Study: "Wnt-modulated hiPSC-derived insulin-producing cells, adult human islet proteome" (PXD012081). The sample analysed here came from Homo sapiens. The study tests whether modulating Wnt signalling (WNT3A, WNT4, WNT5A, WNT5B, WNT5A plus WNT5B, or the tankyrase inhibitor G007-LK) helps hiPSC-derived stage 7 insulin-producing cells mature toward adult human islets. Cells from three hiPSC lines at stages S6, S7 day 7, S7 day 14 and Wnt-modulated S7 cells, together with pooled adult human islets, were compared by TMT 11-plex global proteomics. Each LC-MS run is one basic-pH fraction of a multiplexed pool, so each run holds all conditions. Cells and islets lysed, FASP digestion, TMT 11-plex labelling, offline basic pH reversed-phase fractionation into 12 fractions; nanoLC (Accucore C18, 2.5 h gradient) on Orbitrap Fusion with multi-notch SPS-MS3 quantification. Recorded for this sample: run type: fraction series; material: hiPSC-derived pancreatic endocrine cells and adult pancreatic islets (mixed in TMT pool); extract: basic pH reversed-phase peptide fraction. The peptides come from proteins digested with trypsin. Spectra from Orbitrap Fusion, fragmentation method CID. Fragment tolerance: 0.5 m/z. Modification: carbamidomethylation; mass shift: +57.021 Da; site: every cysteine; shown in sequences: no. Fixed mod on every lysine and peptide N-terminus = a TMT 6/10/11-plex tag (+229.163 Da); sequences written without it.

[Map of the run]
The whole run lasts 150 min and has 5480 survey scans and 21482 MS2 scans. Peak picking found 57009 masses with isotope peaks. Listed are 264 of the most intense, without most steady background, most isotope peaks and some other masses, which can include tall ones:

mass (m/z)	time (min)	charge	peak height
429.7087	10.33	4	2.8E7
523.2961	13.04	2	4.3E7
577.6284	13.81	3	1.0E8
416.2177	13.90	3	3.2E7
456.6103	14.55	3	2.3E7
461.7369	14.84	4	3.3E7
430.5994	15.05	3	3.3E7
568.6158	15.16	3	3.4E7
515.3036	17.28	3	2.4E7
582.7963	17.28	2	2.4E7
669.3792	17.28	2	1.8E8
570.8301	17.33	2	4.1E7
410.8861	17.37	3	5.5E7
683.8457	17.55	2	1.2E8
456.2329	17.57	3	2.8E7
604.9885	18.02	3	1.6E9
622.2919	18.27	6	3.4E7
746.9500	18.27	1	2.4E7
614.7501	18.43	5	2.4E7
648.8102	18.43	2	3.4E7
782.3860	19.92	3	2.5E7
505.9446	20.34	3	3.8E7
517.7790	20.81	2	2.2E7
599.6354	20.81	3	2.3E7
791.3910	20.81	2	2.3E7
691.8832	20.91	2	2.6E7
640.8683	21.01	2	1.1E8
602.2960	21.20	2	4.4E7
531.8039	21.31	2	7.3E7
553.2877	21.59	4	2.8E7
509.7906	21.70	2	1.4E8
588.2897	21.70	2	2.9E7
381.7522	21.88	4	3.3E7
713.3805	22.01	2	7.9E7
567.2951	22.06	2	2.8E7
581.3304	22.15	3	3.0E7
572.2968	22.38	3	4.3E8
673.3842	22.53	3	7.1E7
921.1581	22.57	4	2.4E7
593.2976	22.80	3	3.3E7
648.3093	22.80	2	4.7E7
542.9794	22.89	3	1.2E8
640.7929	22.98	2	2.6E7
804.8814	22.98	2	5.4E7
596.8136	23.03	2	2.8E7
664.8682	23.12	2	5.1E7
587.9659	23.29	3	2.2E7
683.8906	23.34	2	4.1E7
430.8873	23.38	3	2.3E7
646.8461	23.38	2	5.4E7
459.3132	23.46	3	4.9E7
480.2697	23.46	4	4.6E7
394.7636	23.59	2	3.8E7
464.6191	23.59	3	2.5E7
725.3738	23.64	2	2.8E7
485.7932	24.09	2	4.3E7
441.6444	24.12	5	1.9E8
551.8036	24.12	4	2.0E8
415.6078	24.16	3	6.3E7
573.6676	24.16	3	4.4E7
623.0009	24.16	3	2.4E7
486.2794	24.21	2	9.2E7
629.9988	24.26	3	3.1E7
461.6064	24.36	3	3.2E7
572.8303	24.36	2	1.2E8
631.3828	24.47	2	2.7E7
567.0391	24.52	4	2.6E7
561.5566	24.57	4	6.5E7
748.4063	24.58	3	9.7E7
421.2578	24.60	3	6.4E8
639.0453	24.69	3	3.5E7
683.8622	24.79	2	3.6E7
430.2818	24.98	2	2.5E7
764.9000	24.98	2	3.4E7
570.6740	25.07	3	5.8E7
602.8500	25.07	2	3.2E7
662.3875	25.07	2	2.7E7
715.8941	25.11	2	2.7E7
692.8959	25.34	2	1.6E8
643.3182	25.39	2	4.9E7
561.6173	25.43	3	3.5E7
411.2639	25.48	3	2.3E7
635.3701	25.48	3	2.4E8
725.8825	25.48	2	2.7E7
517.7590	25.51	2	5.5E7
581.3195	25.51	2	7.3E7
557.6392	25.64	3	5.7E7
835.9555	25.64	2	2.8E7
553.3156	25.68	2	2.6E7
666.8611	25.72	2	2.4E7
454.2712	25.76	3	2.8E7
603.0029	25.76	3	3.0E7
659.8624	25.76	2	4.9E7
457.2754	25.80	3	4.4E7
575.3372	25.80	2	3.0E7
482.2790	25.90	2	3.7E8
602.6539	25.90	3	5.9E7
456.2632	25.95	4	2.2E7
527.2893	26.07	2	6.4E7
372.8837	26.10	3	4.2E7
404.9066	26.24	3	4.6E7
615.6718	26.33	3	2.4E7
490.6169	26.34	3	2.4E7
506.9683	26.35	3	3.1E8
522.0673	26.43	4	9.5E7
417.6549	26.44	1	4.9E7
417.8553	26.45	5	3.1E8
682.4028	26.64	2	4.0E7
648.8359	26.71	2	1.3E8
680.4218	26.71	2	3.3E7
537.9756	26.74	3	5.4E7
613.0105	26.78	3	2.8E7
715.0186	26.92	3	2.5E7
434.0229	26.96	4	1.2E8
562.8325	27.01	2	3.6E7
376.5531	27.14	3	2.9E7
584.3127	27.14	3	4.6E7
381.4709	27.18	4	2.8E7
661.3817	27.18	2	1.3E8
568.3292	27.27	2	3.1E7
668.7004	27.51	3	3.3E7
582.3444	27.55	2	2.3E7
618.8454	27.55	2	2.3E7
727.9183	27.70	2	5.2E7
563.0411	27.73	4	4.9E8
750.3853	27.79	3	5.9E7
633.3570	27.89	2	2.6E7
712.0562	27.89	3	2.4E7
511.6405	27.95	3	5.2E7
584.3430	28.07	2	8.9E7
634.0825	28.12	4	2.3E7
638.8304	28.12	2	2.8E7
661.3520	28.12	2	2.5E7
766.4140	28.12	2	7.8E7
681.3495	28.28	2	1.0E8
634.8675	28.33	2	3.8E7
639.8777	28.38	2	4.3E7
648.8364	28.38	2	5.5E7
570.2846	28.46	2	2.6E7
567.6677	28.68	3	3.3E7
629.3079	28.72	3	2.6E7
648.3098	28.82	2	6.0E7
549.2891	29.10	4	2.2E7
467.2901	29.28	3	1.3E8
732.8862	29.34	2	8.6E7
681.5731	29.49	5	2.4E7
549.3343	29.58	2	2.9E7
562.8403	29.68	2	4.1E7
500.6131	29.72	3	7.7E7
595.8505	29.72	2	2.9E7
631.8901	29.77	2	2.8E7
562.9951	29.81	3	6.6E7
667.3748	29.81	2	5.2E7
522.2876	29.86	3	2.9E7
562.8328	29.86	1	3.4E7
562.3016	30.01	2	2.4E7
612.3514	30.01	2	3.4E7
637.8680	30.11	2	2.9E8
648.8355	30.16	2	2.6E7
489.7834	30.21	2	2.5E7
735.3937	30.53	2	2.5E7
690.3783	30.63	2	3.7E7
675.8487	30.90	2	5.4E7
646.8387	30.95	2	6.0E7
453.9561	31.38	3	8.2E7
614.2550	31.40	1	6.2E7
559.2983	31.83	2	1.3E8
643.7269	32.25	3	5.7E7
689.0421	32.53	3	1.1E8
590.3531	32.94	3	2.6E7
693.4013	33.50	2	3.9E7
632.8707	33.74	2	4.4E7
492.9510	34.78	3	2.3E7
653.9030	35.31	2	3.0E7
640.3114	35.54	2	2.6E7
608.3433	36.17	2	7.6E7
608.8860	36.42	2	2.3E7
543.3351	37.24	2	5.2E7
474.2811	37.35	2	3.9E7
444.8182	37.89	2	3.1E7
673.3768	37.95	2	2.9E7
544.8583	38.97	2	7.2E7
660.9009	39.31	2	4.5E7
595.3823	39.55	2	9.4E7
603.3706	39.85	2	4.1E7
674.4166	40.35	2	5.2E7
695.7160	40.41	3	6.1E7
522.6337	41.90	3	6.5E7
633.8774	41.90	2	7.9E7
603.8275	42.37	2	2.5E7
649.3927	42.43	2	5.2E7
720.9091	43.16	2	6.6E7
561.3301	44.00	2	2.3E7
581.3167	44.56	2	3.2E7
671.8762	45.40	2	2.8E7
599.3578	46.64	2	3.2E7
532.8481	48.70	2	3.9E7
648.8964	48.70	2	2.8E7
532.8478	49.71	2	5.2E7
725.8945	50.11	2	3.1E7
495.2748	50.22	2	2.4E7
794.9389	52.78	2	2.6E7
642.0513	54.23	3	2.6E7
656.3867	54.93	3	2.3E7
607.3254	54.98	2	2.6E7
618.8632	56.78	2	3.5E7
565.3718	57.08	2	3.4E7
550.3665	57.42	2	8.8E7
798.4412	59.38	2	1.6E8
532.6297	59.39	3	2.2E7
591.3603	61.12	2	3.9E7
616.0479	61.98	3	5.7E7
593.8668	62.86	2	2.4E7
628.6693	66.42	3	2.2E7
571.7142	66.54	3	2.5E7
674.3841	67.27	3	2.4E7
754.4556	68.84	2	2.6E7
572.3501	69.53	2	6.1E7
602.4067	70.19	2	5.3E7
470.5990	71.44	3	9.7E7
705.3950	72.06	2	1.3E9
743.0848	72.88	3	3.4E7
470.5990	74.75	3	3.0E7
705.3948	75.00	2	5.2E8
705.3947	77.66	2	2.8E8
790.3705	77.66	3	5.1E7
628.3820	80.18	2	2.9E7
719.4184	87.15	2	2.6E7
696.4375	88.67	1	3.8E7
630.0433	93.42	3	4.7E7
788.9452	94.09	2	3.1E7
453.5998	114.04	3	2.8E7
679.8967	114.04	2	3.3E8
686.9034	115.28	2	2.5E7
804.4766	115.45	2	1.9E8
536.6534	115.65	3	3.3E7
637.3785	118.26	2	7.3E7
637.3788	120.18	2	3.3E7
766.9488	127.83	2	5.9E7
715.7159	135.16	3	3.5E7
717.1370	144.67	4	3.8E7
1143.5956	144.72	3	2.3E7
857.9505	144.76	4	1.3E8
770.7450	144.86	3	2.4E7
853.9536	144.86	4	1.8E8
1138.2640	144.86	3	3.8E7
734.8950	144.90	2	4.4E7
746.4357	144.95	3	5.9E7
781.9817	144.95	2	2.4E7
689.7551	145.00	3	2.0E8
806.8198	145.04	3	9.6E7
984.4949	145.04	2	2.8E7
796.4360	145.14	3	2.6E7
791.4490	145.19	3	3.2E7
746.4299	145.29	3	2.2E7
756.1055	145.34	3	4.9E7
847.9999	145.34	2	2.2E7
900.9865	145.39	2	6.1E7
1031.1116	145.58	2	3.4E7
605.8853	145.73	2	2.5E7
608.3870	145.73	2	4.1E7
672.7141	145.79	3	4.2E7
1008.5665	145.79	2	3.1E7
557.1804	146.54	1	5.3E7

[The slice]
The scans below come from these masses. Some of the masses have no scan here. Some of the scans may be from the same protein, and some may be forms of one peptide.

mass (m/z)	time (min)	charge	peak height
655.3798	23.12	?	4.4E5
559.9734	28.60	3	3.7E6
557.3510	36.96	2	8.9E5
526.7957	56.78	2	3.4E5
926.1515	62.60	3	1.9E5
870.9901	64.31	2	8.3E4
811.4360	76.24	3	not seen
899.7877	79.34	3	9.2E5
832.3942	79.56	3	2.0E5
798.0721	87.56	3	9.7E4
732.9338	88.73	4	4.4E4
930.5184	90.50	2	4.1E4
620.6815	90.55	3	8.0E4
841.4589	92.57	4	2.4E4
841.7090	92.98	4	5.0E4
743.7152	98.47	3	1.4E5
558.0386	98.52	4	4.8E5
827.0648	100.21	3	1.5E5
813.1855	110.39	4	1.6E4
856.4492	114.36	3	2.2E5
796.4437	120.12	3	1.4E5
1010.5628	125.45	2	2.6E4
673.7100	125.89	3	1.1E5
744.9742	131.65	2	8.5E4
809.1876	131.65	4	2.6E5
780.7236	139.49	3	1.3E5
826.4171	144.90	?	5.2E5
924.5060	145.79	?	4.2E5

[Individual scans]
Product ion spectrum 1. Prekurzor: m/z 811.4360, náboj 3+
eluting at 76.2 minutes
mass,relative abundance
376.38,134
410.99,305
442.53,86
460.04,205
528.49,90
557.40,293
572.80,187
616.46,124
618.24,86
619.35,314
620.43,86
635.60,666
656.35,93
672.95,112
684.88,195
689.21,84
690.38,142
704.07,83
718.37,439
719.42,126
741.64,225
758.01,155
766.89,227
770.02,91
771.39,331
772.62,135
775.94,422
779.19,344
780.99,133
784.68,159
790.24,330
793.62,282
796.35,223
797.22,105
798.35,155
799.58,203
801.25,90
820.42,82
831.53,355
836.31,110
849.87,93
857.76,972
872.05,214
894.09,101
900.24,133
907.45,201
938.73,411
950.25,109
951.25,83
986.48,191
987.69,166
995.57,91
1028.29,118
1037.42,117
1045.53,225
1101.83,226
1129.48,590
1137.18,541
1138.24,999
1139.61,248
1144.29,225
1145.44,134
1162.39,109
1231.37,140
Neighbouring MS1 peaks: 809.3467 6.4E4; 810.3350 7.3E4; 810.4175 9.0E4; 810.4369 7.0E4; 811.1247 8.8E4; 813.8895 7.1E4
Call: LVDVDESTLSPEEQKER
Probability: 99%
Source protein: Splicing factor 3B subunit 1 (SF3B1, O75533)
Labelled peaks:
b3: 557.40
y7²⁺: 572.80
y8²⁺: 616.46
b4: 656.35
y9²⁺: 672.95
b12²⁺ or y11-H2O²⁺: 758.01
y11²⁺: 766.89
b5: 771.39
y12²⁺: 831.53
y14²⁺: 938.73
y16²⁺: 1045.53
b16²⁺: 1129.48

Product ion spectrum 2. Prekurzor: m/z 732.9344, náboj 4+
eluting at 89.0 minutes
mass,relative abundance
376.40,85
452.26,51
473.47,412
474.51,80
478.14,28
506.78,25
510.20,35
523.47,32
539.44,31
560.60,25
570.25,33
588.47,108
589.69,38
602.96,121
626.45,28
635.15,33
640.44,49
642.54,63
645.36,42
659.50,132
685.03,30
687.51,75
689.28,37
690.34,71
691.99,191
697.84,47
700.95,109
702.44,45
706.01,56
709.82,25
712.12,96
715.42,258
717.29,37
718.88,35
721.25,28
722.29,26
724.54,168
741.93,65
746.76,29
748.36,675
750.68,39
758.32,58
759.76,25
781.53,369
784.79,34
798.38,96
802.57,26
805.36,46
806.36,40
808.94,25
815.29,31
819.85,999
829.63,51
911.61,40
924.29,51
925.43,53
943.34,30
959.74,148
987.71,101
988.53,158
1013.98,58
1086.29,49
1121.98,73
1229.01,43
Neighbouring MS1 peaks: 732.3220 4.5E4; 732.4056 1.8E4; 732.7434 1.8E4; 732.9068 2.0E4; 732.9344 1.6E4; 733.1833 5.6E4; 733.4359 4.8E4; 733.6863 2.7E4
Call: SQSKEPERPLPPLGPVAVDPK
Probability: 99%
Source protein: UPF0235 protein C15orf40 (C15orf40, Q8WUR7)
Labelled peaks:
y1: 376.40
y2: 473.47
y2 M+1: 474.51
y3: 588.47
b14³⁺ or y11²⁺: 659.50
y4: 687.51
b8²⁺: 700.95
b16³⁺: 724.54
b17³⁺: 748.36
b18³⁺: 781.53
b19³⁺: 819.85
b13²⁺: 959.74
b14²⁺: 988.53
b16²⁺: 1086.29

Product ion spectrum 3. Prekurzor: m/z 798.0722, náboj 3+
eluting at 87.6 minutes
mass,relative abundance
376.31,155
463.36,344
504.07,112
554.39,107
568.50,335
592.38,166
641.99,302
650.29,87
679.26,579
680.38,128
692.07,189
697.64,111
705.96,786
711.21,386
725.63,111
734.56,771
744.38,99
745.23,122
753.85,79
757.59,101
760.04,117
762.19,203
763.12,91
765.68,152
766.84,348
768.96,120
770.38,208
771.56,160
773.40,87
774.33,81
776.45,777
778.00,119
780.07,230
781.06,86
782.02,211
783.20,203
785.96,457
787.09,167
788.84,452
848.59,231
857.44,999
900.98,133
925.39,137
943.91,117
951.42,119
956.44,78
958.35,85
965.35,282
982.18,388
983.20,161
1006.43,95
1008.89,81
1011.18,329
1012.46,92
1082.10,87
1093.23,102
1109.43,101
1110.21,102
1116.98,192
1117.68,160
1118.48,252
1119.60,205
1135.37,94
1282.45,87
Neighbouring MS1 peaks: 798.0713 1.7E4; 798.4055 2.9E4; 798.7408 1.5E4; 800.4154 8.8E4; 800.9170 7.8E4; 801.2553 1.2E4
Call: VRPYFNEFQGMDSESK
Probability: 99%
Source protein: Roundabout homolog 2 (ROBO2, Q9HCK4)
Labelled peaks:
y1: 376.31
y2: 463.36
a3: 554.39
b7²⁺: 568.50
y3: 592.38
b8²⁺: 641.99
y4: 679.26
y4 M+1: 680.38
b9²⁺: 705.96
b10²⁺: 734.56
b4: 745.23
b12²⁺: 857.44
b13²⁺: 900.98
y6: 925.39
b14-H2O²⁺: 956.44
b14²⁺ or y7-NH3: 965.35
y7: 982.18
y7 M+1: 983.20
b6: 1006.43
b15²⁺: 1008.89
b7-NH3: 1118.48
b7-NH3 M+1: 1119.60
b7: 1135.37
b8: 1282.45

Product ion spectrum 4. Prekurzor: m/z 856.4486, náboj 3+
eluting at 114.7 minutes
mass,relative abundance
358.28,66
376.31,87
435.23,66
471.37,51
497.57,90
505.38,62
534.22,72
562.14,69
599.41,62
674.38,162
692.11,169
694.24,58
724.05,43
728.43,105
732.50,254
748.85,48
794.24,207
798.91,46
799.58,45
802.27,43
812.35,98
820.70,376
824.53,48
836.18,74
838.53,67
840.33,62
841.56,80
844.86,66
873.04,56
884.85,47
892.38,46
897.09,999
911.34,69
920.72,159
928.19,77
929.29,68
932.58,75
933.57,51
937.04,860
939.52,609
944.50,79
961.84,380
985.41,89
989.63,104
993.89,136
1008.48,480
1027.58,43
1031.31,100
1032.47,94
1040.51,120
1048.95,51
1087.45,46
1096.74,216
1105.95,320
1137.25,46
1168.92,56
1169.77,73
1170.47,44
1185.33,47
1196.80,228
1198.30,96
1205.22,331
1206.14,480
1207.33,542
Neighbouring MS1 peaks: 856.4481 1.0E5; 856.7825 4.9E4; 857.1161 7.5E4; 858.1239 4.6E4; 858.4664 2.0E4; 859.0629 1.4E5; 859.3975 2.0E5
Call: QLQEAEQEMEEMKEK
Probability: 99%
Source protein: Golgin subfamily B member 1 (GOLGB1, Q14789)
Labelled peaks:
y1: 376.31
b2: 471.37
y4²⁺: 497.57
y2: 505.38
b3: 599.41
y7²⁺: 692.11
b4: 728.43
b5: 799.58
y9²⁺: 820.70
y10²⁺: 884.85
y11²⁺: 920.72
y12²⁺: 985.41
y4: 993.89
y13-NH3²⁺ or y13-H2O²⁺: 1040.51
y13²⁺: 1048.95
b14²⁺ or y14-H2O²⁺: 1096.74
y14²⁺: 1105.95

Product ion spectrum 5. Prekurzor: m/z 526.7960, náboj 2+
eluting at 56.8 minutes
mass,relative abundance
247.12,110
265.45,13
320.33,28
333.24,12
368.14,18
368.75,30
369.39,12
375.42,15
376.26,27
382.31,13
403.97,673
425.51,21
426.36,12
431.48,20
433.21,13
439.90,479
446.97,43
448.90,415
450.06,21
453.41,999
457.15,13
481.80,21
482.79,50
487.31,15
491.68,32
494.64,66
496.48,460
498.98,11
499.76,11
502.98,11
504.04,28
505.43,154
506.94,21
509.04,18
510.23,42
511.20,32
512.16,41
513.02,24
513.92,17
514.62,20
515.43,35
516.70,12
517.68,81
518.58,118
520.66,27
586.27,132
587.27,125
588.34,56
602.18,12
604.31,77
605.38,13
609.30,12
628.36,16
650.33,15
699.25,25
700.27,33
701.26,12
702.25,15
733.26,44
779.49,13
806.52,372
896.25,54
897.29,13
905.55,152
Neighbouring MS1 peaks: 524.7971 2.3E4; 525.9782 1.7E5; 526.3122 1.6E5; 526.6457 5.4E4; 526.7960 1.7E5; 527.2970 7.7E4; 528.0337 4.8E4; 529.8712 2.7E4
Call: unidentified

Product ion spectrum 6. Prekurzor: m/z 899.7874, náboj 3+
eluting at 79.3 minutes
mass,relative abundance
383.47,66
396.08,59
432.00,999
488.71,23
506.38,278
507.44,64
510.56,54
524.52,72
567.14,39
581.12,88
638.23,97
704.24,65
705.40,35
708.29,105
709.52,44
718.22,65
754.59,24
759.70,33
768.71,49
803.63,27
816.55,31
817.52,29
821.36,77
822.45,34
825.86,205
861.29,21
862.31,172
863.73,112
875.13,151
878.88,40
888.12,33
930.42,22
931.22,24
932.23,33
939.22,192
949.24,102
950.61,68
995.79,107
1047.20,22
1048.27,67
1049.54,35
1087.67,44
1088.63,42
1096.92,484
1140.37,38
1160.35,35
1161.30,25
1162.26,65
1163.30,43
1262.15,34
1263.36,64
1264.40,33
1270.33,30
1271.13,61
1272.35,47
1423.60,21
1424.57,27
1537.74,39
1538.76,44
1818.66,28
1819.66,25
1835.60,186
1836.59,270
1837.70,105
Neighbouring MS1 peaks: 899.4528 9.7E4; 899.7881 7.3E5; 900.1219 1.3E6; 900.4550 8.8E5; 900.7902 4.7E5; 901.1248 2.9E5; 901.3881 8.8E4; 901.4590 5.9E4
Call: KCN(+0.98)GGAINCTNVQISDSPFR
Probability: 98%
Source protein: Inorganic pyrophosphatase 2, mitochondrial (PPA2, Q9H2U2)
Labelled peaks:
b3²⁺: 432.00
b5²⁺: 488.71
b7²⁺: 581.12
b8²⁺: 638.23
y6: 708.29
y7: 821.36
y7 M+1: 822.45
y14²⁺: 825.86
y15²⁺: 861.29
b3: 862.31
b12²⁺: 875.13
y8-H2O: 931.22
y8-NH3: 932.23
b13²⁺: 939.22
y8: 949.24
b14²⁺: 995.79
y9: 1048.27
b16²⁺: 1096.92
b7: 1160.35
b7 M+1: 1161.30
y10: 1162.26
y10 M+1: 1163.30
b19²⁺: 1262.15
y11: 1263.36
y11 M+1: 1264.40
y12: 1423.60
y17-NH3: 1818.66
y17-NH3 M+1: 1819.66
y17: 1835.60

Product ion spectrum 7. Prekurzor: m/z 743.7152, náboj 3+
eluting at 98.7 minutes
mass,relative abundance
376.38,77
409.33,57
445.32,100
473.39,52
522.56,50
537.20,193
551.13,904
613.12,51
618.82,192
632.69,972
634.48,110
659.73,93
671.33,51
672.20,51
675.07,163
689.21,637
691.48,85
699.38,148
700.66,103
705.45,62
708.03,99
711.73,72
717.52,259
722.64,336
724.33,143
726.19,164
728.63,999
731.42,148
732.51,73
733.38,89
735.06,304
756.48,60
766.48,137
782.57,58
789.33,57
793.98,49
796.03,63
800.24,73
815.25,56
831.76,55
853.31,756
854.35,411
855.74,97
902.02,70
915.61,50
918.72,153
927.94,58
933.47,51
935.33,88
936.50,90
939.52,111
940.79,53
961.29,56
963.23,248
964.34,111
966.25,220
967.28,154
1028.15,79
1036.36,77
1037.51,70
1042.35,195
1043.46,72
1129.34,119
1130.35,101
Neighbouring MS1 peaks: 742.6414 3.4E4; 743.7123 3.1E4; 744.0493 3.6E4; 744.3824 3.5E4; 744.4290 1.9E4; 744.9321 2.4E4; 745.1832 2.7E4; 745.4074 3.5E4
Call: EPQDTYHYLPFSLPHR
Probability: 99%
Source protein: Clusterin (CLU, P10909)
Labelled peaks:
b7²⁺: 551.13
b8²⁺: 632.69
b9²⁺: 689.21
b10-H2O²⁺ or b10-NH3²⁺: 728.63
b5: 800.24
y7: 853.31
b6: 963.23
b6 M+1: 964.34
y8: 966.25
y8 M+1: 967.28
y9: 1129.34
y9 M+1: 1130.35

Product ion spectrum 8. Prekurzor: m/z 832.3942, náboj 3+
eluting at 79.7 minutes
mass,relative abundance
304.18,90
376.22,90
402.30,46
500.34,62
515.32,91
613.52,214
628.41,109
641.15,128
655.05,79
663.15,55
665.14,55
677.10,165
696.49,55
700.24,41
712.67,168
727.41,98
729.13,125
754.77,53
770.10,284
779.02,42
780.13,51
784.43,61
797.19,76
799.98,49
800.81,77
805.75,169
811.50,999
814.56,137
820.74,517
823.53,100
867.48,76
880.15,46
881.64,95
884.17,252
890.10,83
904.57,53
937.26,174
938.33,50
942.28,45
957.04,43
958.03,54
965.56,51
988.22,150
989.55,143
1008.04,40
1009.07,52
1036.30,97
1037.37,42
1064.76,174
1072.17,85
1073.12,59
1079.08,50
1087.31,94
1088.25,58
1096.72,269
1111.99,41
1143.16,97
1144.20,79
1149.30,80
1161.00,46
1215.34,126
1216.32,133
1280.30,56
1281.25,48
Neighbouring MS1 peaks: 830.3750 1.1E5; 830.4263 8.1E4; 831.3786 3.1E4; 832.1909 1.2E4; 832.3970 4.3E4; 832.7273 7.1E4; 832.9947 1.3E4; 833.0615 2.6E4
Call: AAQLPYDVQHADIDYM(+15.99)DER
Probability: 99%
Source protein: Maltase-glucoamylase (MGAM, O43451)
Labelled peaks:
y15³⁺: 628.41
y10²⁺: 641.15
b10²⁺: 677.10
b11²⁺: 712.67
y5: 729.13
b12²⁺: 770.10
y13²⁺: 811.50
b14²⁺ or y14-H2O²⁺: 884.17
y7: 957.04
b7: 988.22
y8: 1072.17
y8 M+1: 1073.12
b8: 1087.31
b8 M+1: 1088.25
b17²⁺: 1096.72
y9: 1143.16
y9 M+1: 1144.20
b18²⁺: 1161.00
b9: 1215.34
y10: 1280.30
y10 M+1: 1281.25

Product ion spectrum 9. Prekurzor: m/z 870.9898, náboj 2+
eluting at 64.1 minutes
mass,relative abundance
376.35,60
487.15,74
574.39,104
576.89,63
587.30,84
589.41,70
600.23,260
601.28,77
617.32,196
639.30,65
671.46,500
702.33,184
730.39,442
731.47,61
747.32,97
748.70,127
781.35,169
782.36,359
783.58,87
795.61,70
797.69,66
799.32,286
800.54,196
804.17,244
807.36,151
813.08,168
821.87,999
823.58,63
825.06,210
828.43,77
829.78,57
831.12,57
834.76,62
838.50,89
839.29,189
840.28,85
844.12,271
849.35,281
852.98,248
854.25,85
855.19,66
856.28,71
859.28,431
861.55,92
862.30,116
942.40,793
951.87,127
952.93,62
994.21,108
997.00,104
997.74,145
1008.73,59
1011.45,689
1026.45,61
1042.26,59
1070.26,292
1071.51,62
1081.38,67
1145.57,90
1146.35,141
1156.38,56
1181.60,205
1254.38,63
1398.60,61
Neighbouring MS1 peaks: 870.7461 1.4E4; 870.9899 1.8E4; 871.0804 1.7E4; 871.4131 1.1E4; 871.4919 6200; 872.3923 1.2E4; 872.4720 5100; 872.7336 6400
Call: INCIPDQPPTK
Probability: 99%
Source protein: Maltase-glucoamylase (MGAM, O43451)
Labelled peaks:
y1: 376.35
y3: 574.39
a3: 589.41
b3-NH3: 600.23
b3-NH3 M+1: 601.28
b3: 617.32
y4: 671.46
a4: 702.33
b4: 730.39
b4 M+1: 731.47
y5-H2O: 781.35
y5-NH3: 782.36
y5: 799.32
b6: 942.40
y7: 1011.45
b7: 1070.26
y10: 1398.60

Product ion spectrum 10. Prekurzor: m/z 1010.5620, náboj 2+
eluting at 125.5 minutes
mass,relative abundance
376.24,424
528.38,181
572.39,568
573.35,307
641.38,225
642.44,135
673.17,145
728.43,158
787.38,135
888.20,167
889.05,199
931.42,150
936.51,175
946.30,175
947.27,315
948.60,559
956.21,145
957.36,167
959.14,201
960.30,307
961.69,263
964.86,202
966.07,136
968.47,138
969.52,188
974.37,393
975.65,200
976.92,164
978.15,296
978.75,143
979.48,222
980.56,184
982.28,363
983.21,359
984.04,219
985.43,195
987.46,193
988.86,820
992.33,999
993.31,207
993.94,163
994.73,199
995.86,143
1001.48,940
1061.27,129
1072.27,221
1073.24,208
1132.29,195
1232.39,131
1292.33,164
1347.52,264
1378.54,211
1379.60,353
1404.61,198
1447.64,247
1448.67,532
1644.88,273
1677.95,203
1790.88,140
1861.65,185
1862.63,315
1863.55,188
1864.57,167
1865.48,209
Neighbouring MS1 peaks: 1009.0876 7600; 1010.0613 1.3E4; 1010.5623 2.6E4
Call: LGQLSCALCN(+0.98)TPVK
Probability: 90%
Source protein: Zinc finger protein 830 (ZNF830, Q96NB3)
Labelled peaks:
y1: 376.24
b3: 528.38
y3: 572.39
b4: 641.38
y4: 673.17
b5: 728.43
b6: 888.20
y6-NH3 or a7: 931.42
y6: 948.60
precursor-H2O²⁺: 1001.48
b9: 1232.39
b10: 1347.52
y10: 1379.60
b11: 1448.67
b13: 1644.88
y13: 1677.95

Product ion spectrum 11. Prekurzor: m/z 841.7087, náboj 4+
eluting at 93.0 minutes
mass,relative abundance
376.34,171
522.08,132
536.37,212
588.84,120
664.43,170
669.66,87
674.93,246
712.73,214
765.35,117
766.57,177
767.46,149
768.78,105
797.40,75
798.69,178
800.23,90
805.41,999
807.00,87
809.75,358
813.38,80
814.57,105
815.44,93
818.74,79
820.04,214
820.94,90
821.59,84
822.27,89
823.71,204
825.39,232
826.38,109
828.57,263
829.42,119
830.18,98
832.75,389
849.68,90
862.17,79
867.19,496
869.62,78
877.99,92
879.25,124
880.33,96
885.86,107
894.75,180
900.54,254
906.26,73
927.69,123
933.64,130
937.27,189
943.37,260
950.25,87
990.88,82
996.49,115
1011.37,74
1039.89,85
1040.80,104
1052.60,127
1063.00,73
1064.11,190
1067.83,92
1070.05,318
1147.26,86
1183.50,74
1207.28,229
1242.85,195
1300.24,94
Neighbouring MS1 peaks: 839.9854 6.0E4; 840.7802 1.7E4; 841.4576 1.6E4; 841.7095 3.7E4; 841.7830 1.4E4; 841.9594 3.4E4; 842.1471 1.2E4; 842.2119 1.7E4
Call: EYKYPEKLPGELYDANTQCK with an M+1 precursor
Probability: 80%
Competing matches: EYKYPEKLPGELYDAN(+0.98)TQCK, 15%
Source protein: A disintegrin and metalloproteinase with thrombospondin motifs 16 (ADAMTS16, Q8TE57)
Labelled peaks (top candidate):
y1: 376.34
b4²⁺ or b2: 522.08
y2: 536.37
y3: 664.43
b12³⁺: 712.73
y4: 765.35
b14³⁺: 805.41
b16³⁺: 867.19
y13²⁺: 869.62
b14²⁺: 1207.28
y17²⁺ or b15²⁺: 1242.85

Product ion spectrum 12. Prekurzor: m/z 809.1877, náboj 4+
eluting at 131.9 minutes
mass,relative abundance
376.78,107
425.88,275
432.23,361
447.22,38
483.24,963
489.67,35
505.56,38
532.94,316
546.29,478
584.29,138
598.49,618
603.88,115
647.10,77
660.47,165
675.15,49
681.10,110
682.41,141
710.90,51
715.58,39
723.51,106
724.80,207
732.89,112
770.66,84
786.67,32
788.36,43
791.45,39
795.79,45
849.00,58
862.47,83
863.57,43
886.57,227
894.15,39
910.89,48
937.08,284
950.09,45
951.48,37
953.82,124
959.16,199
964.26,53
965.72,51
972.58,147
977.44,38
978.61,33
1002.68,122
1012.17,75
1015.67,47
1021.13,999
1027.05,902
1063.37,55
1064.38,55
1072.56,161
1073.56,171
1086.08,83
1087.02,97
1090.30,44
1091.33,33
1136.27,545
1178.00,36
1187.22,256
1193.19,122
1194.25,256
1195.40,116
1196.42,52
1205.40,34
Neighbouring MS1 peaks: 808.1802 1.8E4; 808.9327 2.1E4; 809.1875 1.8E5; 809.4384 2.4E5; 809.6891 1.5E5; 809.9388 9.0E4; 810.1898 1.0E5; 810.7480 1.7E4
Call: FKDDVMPATYCEIDLDKEK
Probability: 99%
Source protein: Transmembrane 9 superfamily member 3 (TM9SF3, Q9HD45)
Labelled peaks:
y3²⁺: 432.23
b4²⁺: 483.24
y5²⁺: 546.29
b9-H2O²⁺: 723.51
y14³⁺ or y8²⁺: 724.80
b9²⁺: 732.89
y3: 862.47
y3 M+1: 863.57
b11²⁺: 894.15
b14²⁺: 1072.56
y14²⁺: 1086.08
y16²⁺: 1193.19

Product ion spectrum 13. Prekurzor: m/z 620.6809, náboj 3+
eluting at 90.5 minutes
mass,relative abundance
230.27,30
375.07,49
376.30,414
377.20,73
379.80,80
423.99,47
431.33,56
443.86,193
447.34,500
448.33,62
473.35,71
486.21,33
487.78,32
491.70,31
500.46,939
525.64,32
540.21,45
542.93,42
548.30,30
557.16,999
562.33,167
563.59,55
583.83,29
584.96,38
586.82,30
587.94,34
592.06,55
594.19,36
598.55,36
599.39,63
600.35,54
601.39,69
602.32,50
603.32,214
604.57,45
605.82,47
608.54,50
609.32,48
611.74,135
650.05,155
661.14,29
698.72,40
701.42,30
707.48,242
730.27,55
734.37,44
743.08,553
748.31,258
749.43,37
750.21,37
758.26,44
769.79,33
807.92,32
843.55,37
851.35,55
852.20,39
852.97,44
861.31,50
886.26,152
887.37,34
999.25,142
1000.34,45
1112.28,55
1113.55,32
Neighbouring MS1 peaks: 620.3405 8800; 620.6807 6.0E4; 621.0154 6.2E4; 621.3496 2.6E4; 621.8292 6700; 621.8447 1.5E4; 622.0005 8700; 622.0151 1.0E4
Call: M(+15.99)GPNLQLIEGDAK
Probability: 99%
Source protein: Conserved oligomeric Golgi complex subunit 4 (COG4, Q9H9E3)
Labelled peaks:
y1: 376.30
y6²⁺: 431.33
b6²⁺: 443.86
y2: 447.34
y2 M+1: 448.33
y7²⁺: 487.78
b7²⁺: 500.46
b8²⁺: 557.16
y3: 562.33
y4-H2O: 601.39
y9²⁺: 608.54
b10²⁺: 650.05
b11²⁺: 707.48
b12²⁺: 743.08
y5: 748.31
y5 M+1: 749.43
b5: 758.26
y6: 861.31
b6: 886.26
b6 M+1: 887.37
b7: 999.25
b7 M+1: 1000.34

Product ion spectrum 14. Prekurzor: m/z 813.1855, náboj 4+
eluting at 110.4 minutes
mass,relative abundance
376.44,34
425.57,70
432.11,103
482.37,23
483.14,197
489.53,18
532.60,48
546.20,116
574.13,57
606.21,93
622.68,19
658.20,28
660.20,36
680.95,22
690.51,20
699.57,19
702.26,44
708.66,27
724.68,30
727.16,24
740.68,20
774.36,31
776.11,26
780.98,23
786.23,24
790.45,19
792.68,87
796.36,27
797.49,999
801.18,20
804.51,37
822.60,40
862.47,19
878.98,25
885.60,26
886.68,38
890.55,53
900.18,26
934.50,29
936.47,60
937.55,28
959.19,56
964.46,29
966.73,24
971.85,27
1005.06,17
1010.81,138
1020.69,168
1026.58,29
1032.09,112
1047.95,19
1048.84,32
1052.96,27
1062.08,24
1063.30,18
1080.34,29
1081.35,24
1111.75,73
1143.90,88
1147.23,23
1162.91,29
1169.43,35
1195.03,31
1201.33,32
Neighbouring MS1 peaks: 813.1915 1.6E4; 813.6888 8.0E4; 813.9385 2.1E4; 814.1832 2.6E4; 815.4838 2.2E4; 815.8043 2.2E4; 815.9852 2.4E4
Against scan 12, this peptide measures about 15.99 Da heavier. The peaks in common include scan 12's b4²⁺, y3²⁺ and y5²⁺. Shifted by that mass, divided by the ion's charge: scan 12's y16²⁺ to 1201.33.
Call: FKDDVM(+15.99)PATYCEIDLDKEK
Probability: 99%
Source protein: Transmembrane 9 superfamily member 3 (TM9SF3, Q9HD45)
Labelled peaks:
y3²⁺: 432.11
b4²⁺: 483.14
y5²⁺: 546.20
b6²⁺: 606.21
y9²⁺: 804.51
b4: 964.46
y13²⁺: 1020.69
y15²⁺: 1143.90
y16²⁺: 1201.33

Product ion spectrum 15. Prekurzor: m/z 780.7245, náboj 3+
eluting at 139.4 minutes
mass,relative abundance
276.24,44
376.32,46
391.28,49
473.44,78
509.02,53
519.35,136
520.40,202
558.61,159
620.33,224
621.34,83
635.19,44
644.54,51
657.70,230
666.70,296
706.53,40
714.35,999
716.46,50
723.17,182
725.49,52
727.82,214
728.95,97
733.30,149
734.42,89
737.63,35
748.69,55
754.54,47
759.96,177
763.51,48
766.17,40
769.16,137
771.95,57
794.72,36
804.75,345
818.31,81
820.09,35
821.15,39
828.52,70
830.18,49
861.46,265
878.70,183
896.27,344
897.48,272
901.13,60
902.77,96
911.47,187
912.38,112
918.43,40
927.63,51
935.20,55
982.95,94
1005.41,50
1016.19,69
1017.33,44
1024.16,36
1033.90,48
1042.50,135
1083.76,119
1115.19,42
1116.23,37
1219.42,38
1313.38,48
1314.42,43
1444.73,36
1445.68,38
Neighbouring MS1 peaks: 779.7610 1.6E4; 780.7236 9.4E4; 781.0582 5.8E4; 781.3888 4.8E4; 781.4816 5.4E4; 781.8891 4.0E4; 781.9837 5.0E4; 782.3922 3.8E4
Call: EEVQWDVDTIYLTQDTR
Probability: 99%
Source protein: F-actin-uncapping protein LRRC16A (CARMIL1, Q5VZK9)
Labelled peaks:
y2: 276.24
y3: 391.28
y4: 519.35
y5: 620.33
y5 M+1: 621.34
b9²⁺: 666.70
b10-H2O²⁺: 714.35
b10²⁺: 723.17
y6: 733.30
y6 M+1: 734.42
b11²⁺: 804.75
y7: 896.27
b13²⁺: 911.47
y16-NH3²⁺ or y16-H2O²⁺: 982.95
b15-H2O²⁺: 1024.16
b16²⁺: 1083.76
b10: 1444.73
b10 M+1: 1445.68

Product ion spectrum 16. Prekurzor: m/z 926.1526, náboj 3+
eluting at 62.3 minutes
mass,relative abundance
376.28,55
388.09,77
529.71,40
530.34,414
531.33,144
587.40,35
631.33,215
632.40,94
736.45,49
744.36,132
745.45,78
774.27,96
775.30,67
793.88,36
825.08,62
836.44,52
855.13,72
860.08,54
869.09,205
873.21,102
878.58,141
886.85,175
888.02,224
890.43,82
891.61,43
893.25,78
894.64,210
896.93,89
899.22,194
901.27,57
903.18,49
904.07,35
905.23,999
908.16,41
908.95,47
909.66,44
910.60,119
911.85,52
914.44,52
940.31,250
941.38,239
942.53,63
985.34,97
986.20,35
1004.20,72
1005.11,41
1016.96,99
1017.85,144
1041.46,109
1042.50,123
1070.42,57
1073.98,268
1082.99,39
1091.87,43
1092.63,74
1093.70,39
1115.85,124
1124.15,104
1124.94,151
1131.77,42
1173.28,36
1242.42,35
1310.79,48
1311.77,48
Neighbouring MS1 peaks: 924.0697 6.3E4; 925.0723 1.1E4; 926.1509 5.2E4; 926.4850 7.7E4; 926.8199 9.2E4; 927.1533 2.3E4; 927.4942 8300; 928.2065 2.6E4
Call: SRWDETPASQM(+15.99)GGSTPVLTPGK
Probability: 99%
Source protein: Splicing factor 3B subunit 1 (SF3B1, O75533)
Labelled peaks:
y1: 376.28
y3: 530.34
y3 M+1: 531.33
y4: 631.33
y4 M+1: 632.40
y5: 744.36
y5 M+1: 745.45
b4: 774.27
y16²⁺: 886.85
y7: 940.31
b17²⁺: 1016.96
y8: 1041.46
b18²⁺: 1073.98
b19²⁺: 1124.15

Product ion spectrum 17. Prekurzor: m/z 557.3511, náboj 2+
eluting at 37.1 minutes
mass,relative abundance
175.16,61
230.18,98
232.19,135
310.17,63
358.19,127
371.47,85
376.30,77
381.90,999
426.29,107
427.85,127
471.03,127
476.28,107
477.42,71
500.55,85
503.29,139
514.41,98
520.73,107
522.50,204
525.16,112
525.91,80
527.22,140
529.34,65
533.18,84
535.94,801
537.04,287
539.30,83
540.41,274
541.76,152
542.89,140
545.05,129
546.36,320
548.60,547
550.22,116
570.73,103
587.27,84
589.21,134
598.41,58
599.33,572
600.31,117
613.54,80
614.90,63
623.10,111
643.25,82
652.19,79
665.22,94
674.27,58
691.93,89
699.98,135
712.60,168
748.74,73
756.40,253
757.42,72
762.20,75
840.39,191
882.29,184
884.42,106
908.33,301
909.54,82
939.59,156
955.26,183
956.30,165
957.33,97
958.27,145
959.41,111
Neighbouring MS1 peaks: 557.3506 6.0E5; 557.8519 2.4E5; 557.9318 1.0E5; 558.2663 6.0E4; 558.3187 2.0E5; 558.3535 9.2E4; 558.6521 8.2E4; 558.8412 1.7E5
Call: QLQIQVR
Probability: 95%
Source protein: Golgin subfamily B member 1 (GOLGB1, Q14789)
Labelled peaks:
y1: 175.16
b1: 358.19
precursor-H2O²⁺: 548.60
b3: 599.33
b3 M+1: 600.31
y5: 643.25
y6: 756.40
y6 M+1: 757.42
b5: 840.39
b6: 939.59

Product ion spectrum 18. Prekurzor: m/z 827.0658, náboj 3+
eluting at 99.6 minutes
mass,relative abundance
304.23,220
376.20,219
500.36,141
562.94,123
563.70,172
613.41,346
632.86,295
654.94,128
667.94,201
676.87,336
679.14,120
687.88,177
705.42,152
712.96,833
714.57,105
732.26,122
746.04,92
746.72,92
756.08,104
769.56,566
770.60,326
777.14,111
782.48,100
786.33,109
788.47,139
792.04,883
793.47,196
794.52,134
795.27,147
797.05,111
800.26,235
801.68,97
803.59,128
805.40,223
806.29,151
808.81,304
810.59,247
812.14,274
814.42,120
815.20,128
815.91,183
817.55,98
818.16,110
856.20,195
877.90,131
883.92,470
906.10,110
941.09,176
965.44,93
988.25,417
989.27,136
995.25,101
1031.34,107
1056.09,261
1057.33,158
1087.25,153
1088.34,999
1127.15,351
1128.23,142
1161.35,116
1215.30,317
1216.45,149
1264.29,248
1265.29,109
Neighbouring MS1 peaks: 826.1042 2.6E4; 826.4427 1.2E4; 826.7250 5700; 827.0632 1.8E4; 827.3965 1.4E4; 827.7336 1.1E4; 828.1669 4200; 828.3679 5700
Relative to scan 8, the neutral mass is about 15.99 Da lighter. Recurring here: that scan's b7, b8, b9 and b10²⁺. Moved by the same mass, divided by the ion's charge: scan 8's b17²⁺ to 1088.34, y5 to 712.96, y7 to 941.09, y8 to 1056.09, y9 to 1127.15.
Call: AAQLPYDVQHADIDYMDER
Probability: 99%
Source protein: Maltase-glucoamylase (MGAM, O43451)
Labelled peaks:
y10²⁺: 632.86
b10²⁺: 676.87
y5: 712.96
y12²⁺: 746.04
b12²⁺: 769.56
y13²⁺: 803.59
b6-NH3: 856.20
b14²⁺: 883.92
y7: 941.09
b15²⁺: 965.44
b7: 988.25
b7 M+1: 989.27
y8: 1056.09
b8: 1087.25
b17²⁺: 1088.34
y9: 1127.15
y9 M+1: 1128.23
b9: 1215.30
b9 M+1: 1216.45
y10: 1264.29
y10 M+1: 1265.29

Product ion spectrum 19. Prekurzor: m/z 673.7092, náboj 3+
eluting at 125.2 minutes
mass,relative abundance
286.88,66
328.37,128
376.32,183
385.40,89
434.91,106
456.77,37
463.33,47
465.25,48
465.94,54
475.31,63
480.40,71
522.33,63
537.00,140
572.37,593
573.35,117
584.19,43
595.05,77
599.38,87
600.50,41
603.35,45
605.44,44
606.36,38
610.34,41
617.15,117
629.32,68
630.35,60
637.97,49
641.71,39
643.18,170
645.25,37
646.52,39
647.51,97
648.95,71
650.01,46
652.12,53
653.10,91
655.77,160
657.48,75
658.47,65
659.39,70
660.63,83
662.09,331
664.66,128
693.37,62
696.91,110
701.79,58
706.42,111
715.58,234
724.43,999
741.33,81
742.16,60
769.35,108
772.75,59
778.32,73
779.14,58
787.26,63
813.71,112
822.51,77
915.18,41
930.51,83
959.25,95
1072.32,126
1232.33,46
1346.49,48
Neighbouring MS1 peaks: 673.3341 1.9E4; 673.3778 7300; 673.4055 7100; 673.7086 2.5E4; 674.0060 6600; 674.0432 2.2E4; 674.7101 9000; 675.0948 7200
Compared with scan 10, the neutral mass is about 1.00 Da lighter. Recurring here: scan 10's b9, y1 and y3.
Call: LGQLSCALCNTPVK
Probability: 99%
Source protein: Zinc finger protein 830 (ZNF830, Q96NB3)
Labelled peaks:
y1: 376.32
y2: 475.31
b7²⁺: 480.40
b8²⁺: 537.00
y3: 572.37
y3 M+1: 573.35
b9²⁺: 617.15
y9²⁺: 646.52
b10-H2O²⁺: 664.66
b11²⁺: 724.43
y5-H2O: 769.35
b12²⁺: 772.75
y5: 787.26
b13²⁺: 822.51
y6-NH3: 930.51
b7: 959.25
b8: 1072.32
b9: 1232.33
b10: 1346.49

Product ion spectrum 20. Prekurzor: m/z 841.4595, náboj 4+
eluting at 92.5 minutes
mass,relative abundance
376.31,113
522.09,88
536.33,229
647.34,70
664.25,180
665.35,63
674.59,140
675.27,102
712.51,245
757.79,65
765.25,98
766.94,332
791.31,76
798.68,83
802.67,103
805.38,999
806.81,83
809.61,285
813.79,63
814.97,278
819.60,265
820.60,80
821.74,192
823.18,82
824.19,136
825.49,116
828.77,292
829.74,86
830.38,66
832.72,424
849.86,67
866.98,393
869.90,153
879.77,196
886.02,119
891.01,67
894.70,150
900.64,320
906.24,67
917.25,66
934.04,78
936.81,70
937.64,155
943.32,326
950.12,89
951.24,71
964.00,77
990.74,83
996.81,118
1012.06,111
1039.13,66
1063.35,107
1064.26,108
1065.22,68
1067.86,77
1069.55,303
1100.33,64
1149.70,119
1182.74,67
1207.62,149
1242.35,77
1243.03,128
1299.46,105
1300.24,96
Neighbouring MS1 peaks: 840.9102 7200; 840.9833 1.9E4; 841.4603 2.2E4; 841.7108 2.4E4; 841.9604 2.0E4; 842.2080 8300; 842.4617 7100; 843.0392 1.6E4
Call: EYKYPEKLPGELYDANTQCK
Probability: 99%
Source protein: A disintegrin and metalloproteinase with thrombospondin motifs 16 (ADAMTS16, Q8TE57)
Labelled peaks:
y1: 376.31
b4²⁺: 522.09
y2: 536.33
y3: 664.25
y3 M+1: 665.35
b13³⁺: 766.94
b14³⁺: 805.38
b16³⁺: 866.98
y13²⁺ or b8²⁺: 869.90
b3 or y5: 879.77
b17³⁺: 900.64
b18³⁺: 943.32
b11²⁺: 1012.06
y14-H2O²⁺: 1039.13
b13²⁺: 1149.70
b14²⁺: 1207.62
b15²⁺ or y17²⁺: 1243.03

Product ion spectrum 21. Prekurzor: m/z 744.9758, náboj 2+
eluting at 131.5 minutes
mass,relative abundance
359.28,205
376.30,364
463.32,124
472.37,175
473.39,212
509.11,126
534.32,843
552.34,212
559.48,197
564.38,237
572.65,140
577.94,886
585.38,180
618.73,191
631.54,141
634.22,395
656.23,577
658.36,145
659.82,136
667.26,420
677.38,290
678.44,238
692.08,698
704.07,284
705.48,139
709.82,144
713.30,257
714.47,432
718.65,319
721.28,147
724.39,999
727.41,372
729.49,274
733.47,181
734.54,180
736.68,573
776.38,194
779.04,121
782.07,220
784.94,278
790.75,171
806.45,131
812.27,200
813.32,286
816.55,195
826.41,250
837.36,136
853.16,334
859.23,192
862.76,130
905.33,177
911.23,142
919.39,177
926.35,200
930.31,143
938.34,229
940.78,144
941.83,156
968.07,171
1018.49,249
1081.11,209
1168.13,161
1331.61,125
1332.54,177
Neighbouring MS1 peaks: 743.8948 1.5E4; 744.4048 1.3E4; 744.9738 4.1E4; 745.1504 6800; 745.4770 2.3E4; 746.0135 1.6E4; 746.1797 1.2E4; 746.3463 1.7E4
Call: EILQVITSK
Probability: 90%
Source protein: ATPase family gene 2 protein homolog B (AFG2B, Q9BVQ7)
Labelled peaks:
b1: 359.28
y1: 376.30
y2: 463.32
b2: 472.37
y3: 564.38
b3: 585.38
y4: 677.38
b4: 713.30
y5: 776.38

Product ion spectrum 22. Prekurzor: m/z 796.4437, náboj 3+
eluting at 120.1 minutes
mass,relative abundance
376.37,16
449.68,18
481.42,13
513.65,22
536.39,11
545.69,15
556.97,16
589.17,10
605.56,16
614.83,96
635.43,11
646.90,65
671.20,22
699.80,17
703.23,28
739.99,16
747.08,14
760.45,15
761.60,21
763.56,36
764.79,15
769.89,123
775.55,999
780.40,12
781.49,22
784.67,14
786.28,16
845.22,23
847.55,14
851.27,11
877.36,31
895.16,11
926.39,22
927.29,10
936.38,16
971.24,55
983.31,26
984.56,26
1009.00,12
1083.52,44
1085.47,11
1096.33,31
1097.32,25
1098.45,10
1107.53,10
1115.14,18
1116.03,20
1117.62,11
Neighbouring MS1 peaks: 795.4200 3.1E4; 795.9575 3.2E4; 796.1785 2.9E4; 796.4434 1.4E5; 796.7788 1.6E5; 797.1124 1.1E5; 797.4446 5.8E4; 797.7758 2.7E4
Call: KM(+15.99)VQQSDLGQYVTFLR
Probability: 90%
Source protein: Alpha-1,3/1,6-mannosyltransferase ALG2 (ALG2, Q9H553)
Labelled peaks:
y8: 983.31
y9: 1096.33
y9 M+1: 1097.32

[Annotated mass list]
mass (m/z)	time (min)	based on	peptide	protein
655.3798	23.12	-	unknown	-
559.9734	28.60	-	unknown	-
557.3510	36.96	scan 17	QLQIQVR	GOLGB1
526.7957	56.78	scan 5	unknown	-
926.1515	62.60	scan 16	SRWDETPASQM(+15.99)GGSTPVLTPGK	SF3B1
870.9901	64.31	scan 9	INCIPDQPPTK	MGAM
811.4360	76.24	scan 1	LVDVDESTLSPEEQKER	SF3B1
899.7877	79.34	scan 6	KCN(+0.98)GGAINCTNVQISDSPFR	PPA2
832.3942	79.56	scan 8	AAQLPYDVQHADIDYM(+15.99)DER	MGAM
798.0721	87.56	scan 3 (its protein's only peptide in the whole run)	VRPYFNEFQGMDSESK	ROBO2 (rests on one peptide)
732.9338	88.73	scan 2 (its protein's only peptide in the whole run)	SQSKEPERPLPPLGPVAVDPK	C15orf40 (rests on one peptide)
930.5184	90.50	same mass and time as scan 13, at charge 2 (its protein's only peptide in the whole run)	M(+15.99)GPNLQLIEGDAK	COG4 (rests on one peptide)
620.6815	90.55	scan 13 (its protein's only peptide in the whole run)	M(+15.99)GPNLQLIEGDAK	COG4 (rests on one peptide)
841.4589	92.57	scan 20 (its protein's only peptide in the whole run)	EYKYPEKLPGELYDANTQCK	ADAMTS16 (rests on one peptide)
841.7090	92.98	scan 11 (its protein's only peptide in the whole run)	EYKYPEKLPGELYDANTQCK with an M+1 precursor (uncertain)	ADAMTS16 (rests on one peptide)
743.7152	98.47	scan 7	EPQDTYHYLPFSLPHR	CLU
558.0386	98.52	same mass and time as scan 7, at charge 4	EPQDTYHYLPFSLPHR	CLU
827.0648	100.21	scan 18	AAQLPYDVQHADIDYMDER	MGAM
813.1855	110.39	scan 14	FKDDVM(+15.99)PATYCEIDLDKEK	TM9SF3
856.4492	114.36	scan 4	QLQEAEQEMEEMKEK	GOLGB1
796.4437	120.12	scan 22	KM(+15.99)VQQSDLGQYVTFLR	ALG2
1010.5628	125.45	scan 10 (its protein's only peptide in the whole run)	LGQLSCALCN(+0.98)TPVK	ZNF830 (rests on one peptide)
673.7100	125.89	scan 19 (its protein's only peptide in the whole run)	LGQLSCALCNTPVK	ZNF830 (rests on one peptide)
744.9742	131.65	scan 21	EILQVITSK	AFG2B
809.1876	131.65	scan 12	FKDDVMPATYCEIDLDKEK	TM9SF3
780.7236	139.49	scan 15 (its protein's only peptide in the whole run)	EEVQWDVDTIYLTQDTR	CARMIL1 (rests on one peptide)
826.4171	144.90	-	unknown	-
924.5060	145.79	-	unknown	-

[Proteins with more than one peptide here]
- Scans 1 and 16: 2 peptides of Splicing factor 3B subunit 1 (SF3B1, O75533). These scans cover residues 336-357 and 479-495 of its 1304 residues.
- Scans 4 and 17: 2 peptides of Golgin subfamily B member 1 (GOLGB1, Q14789). These scans cover residues 1235-1241 and 1663-1677 of its 3259 residues.
- Scans 8, 9 and 18: 2 peptides of Maltase-glucoamylase (MGAM, O43451). These scans cover residues 99-109 and 402-420 of its 2753 residues.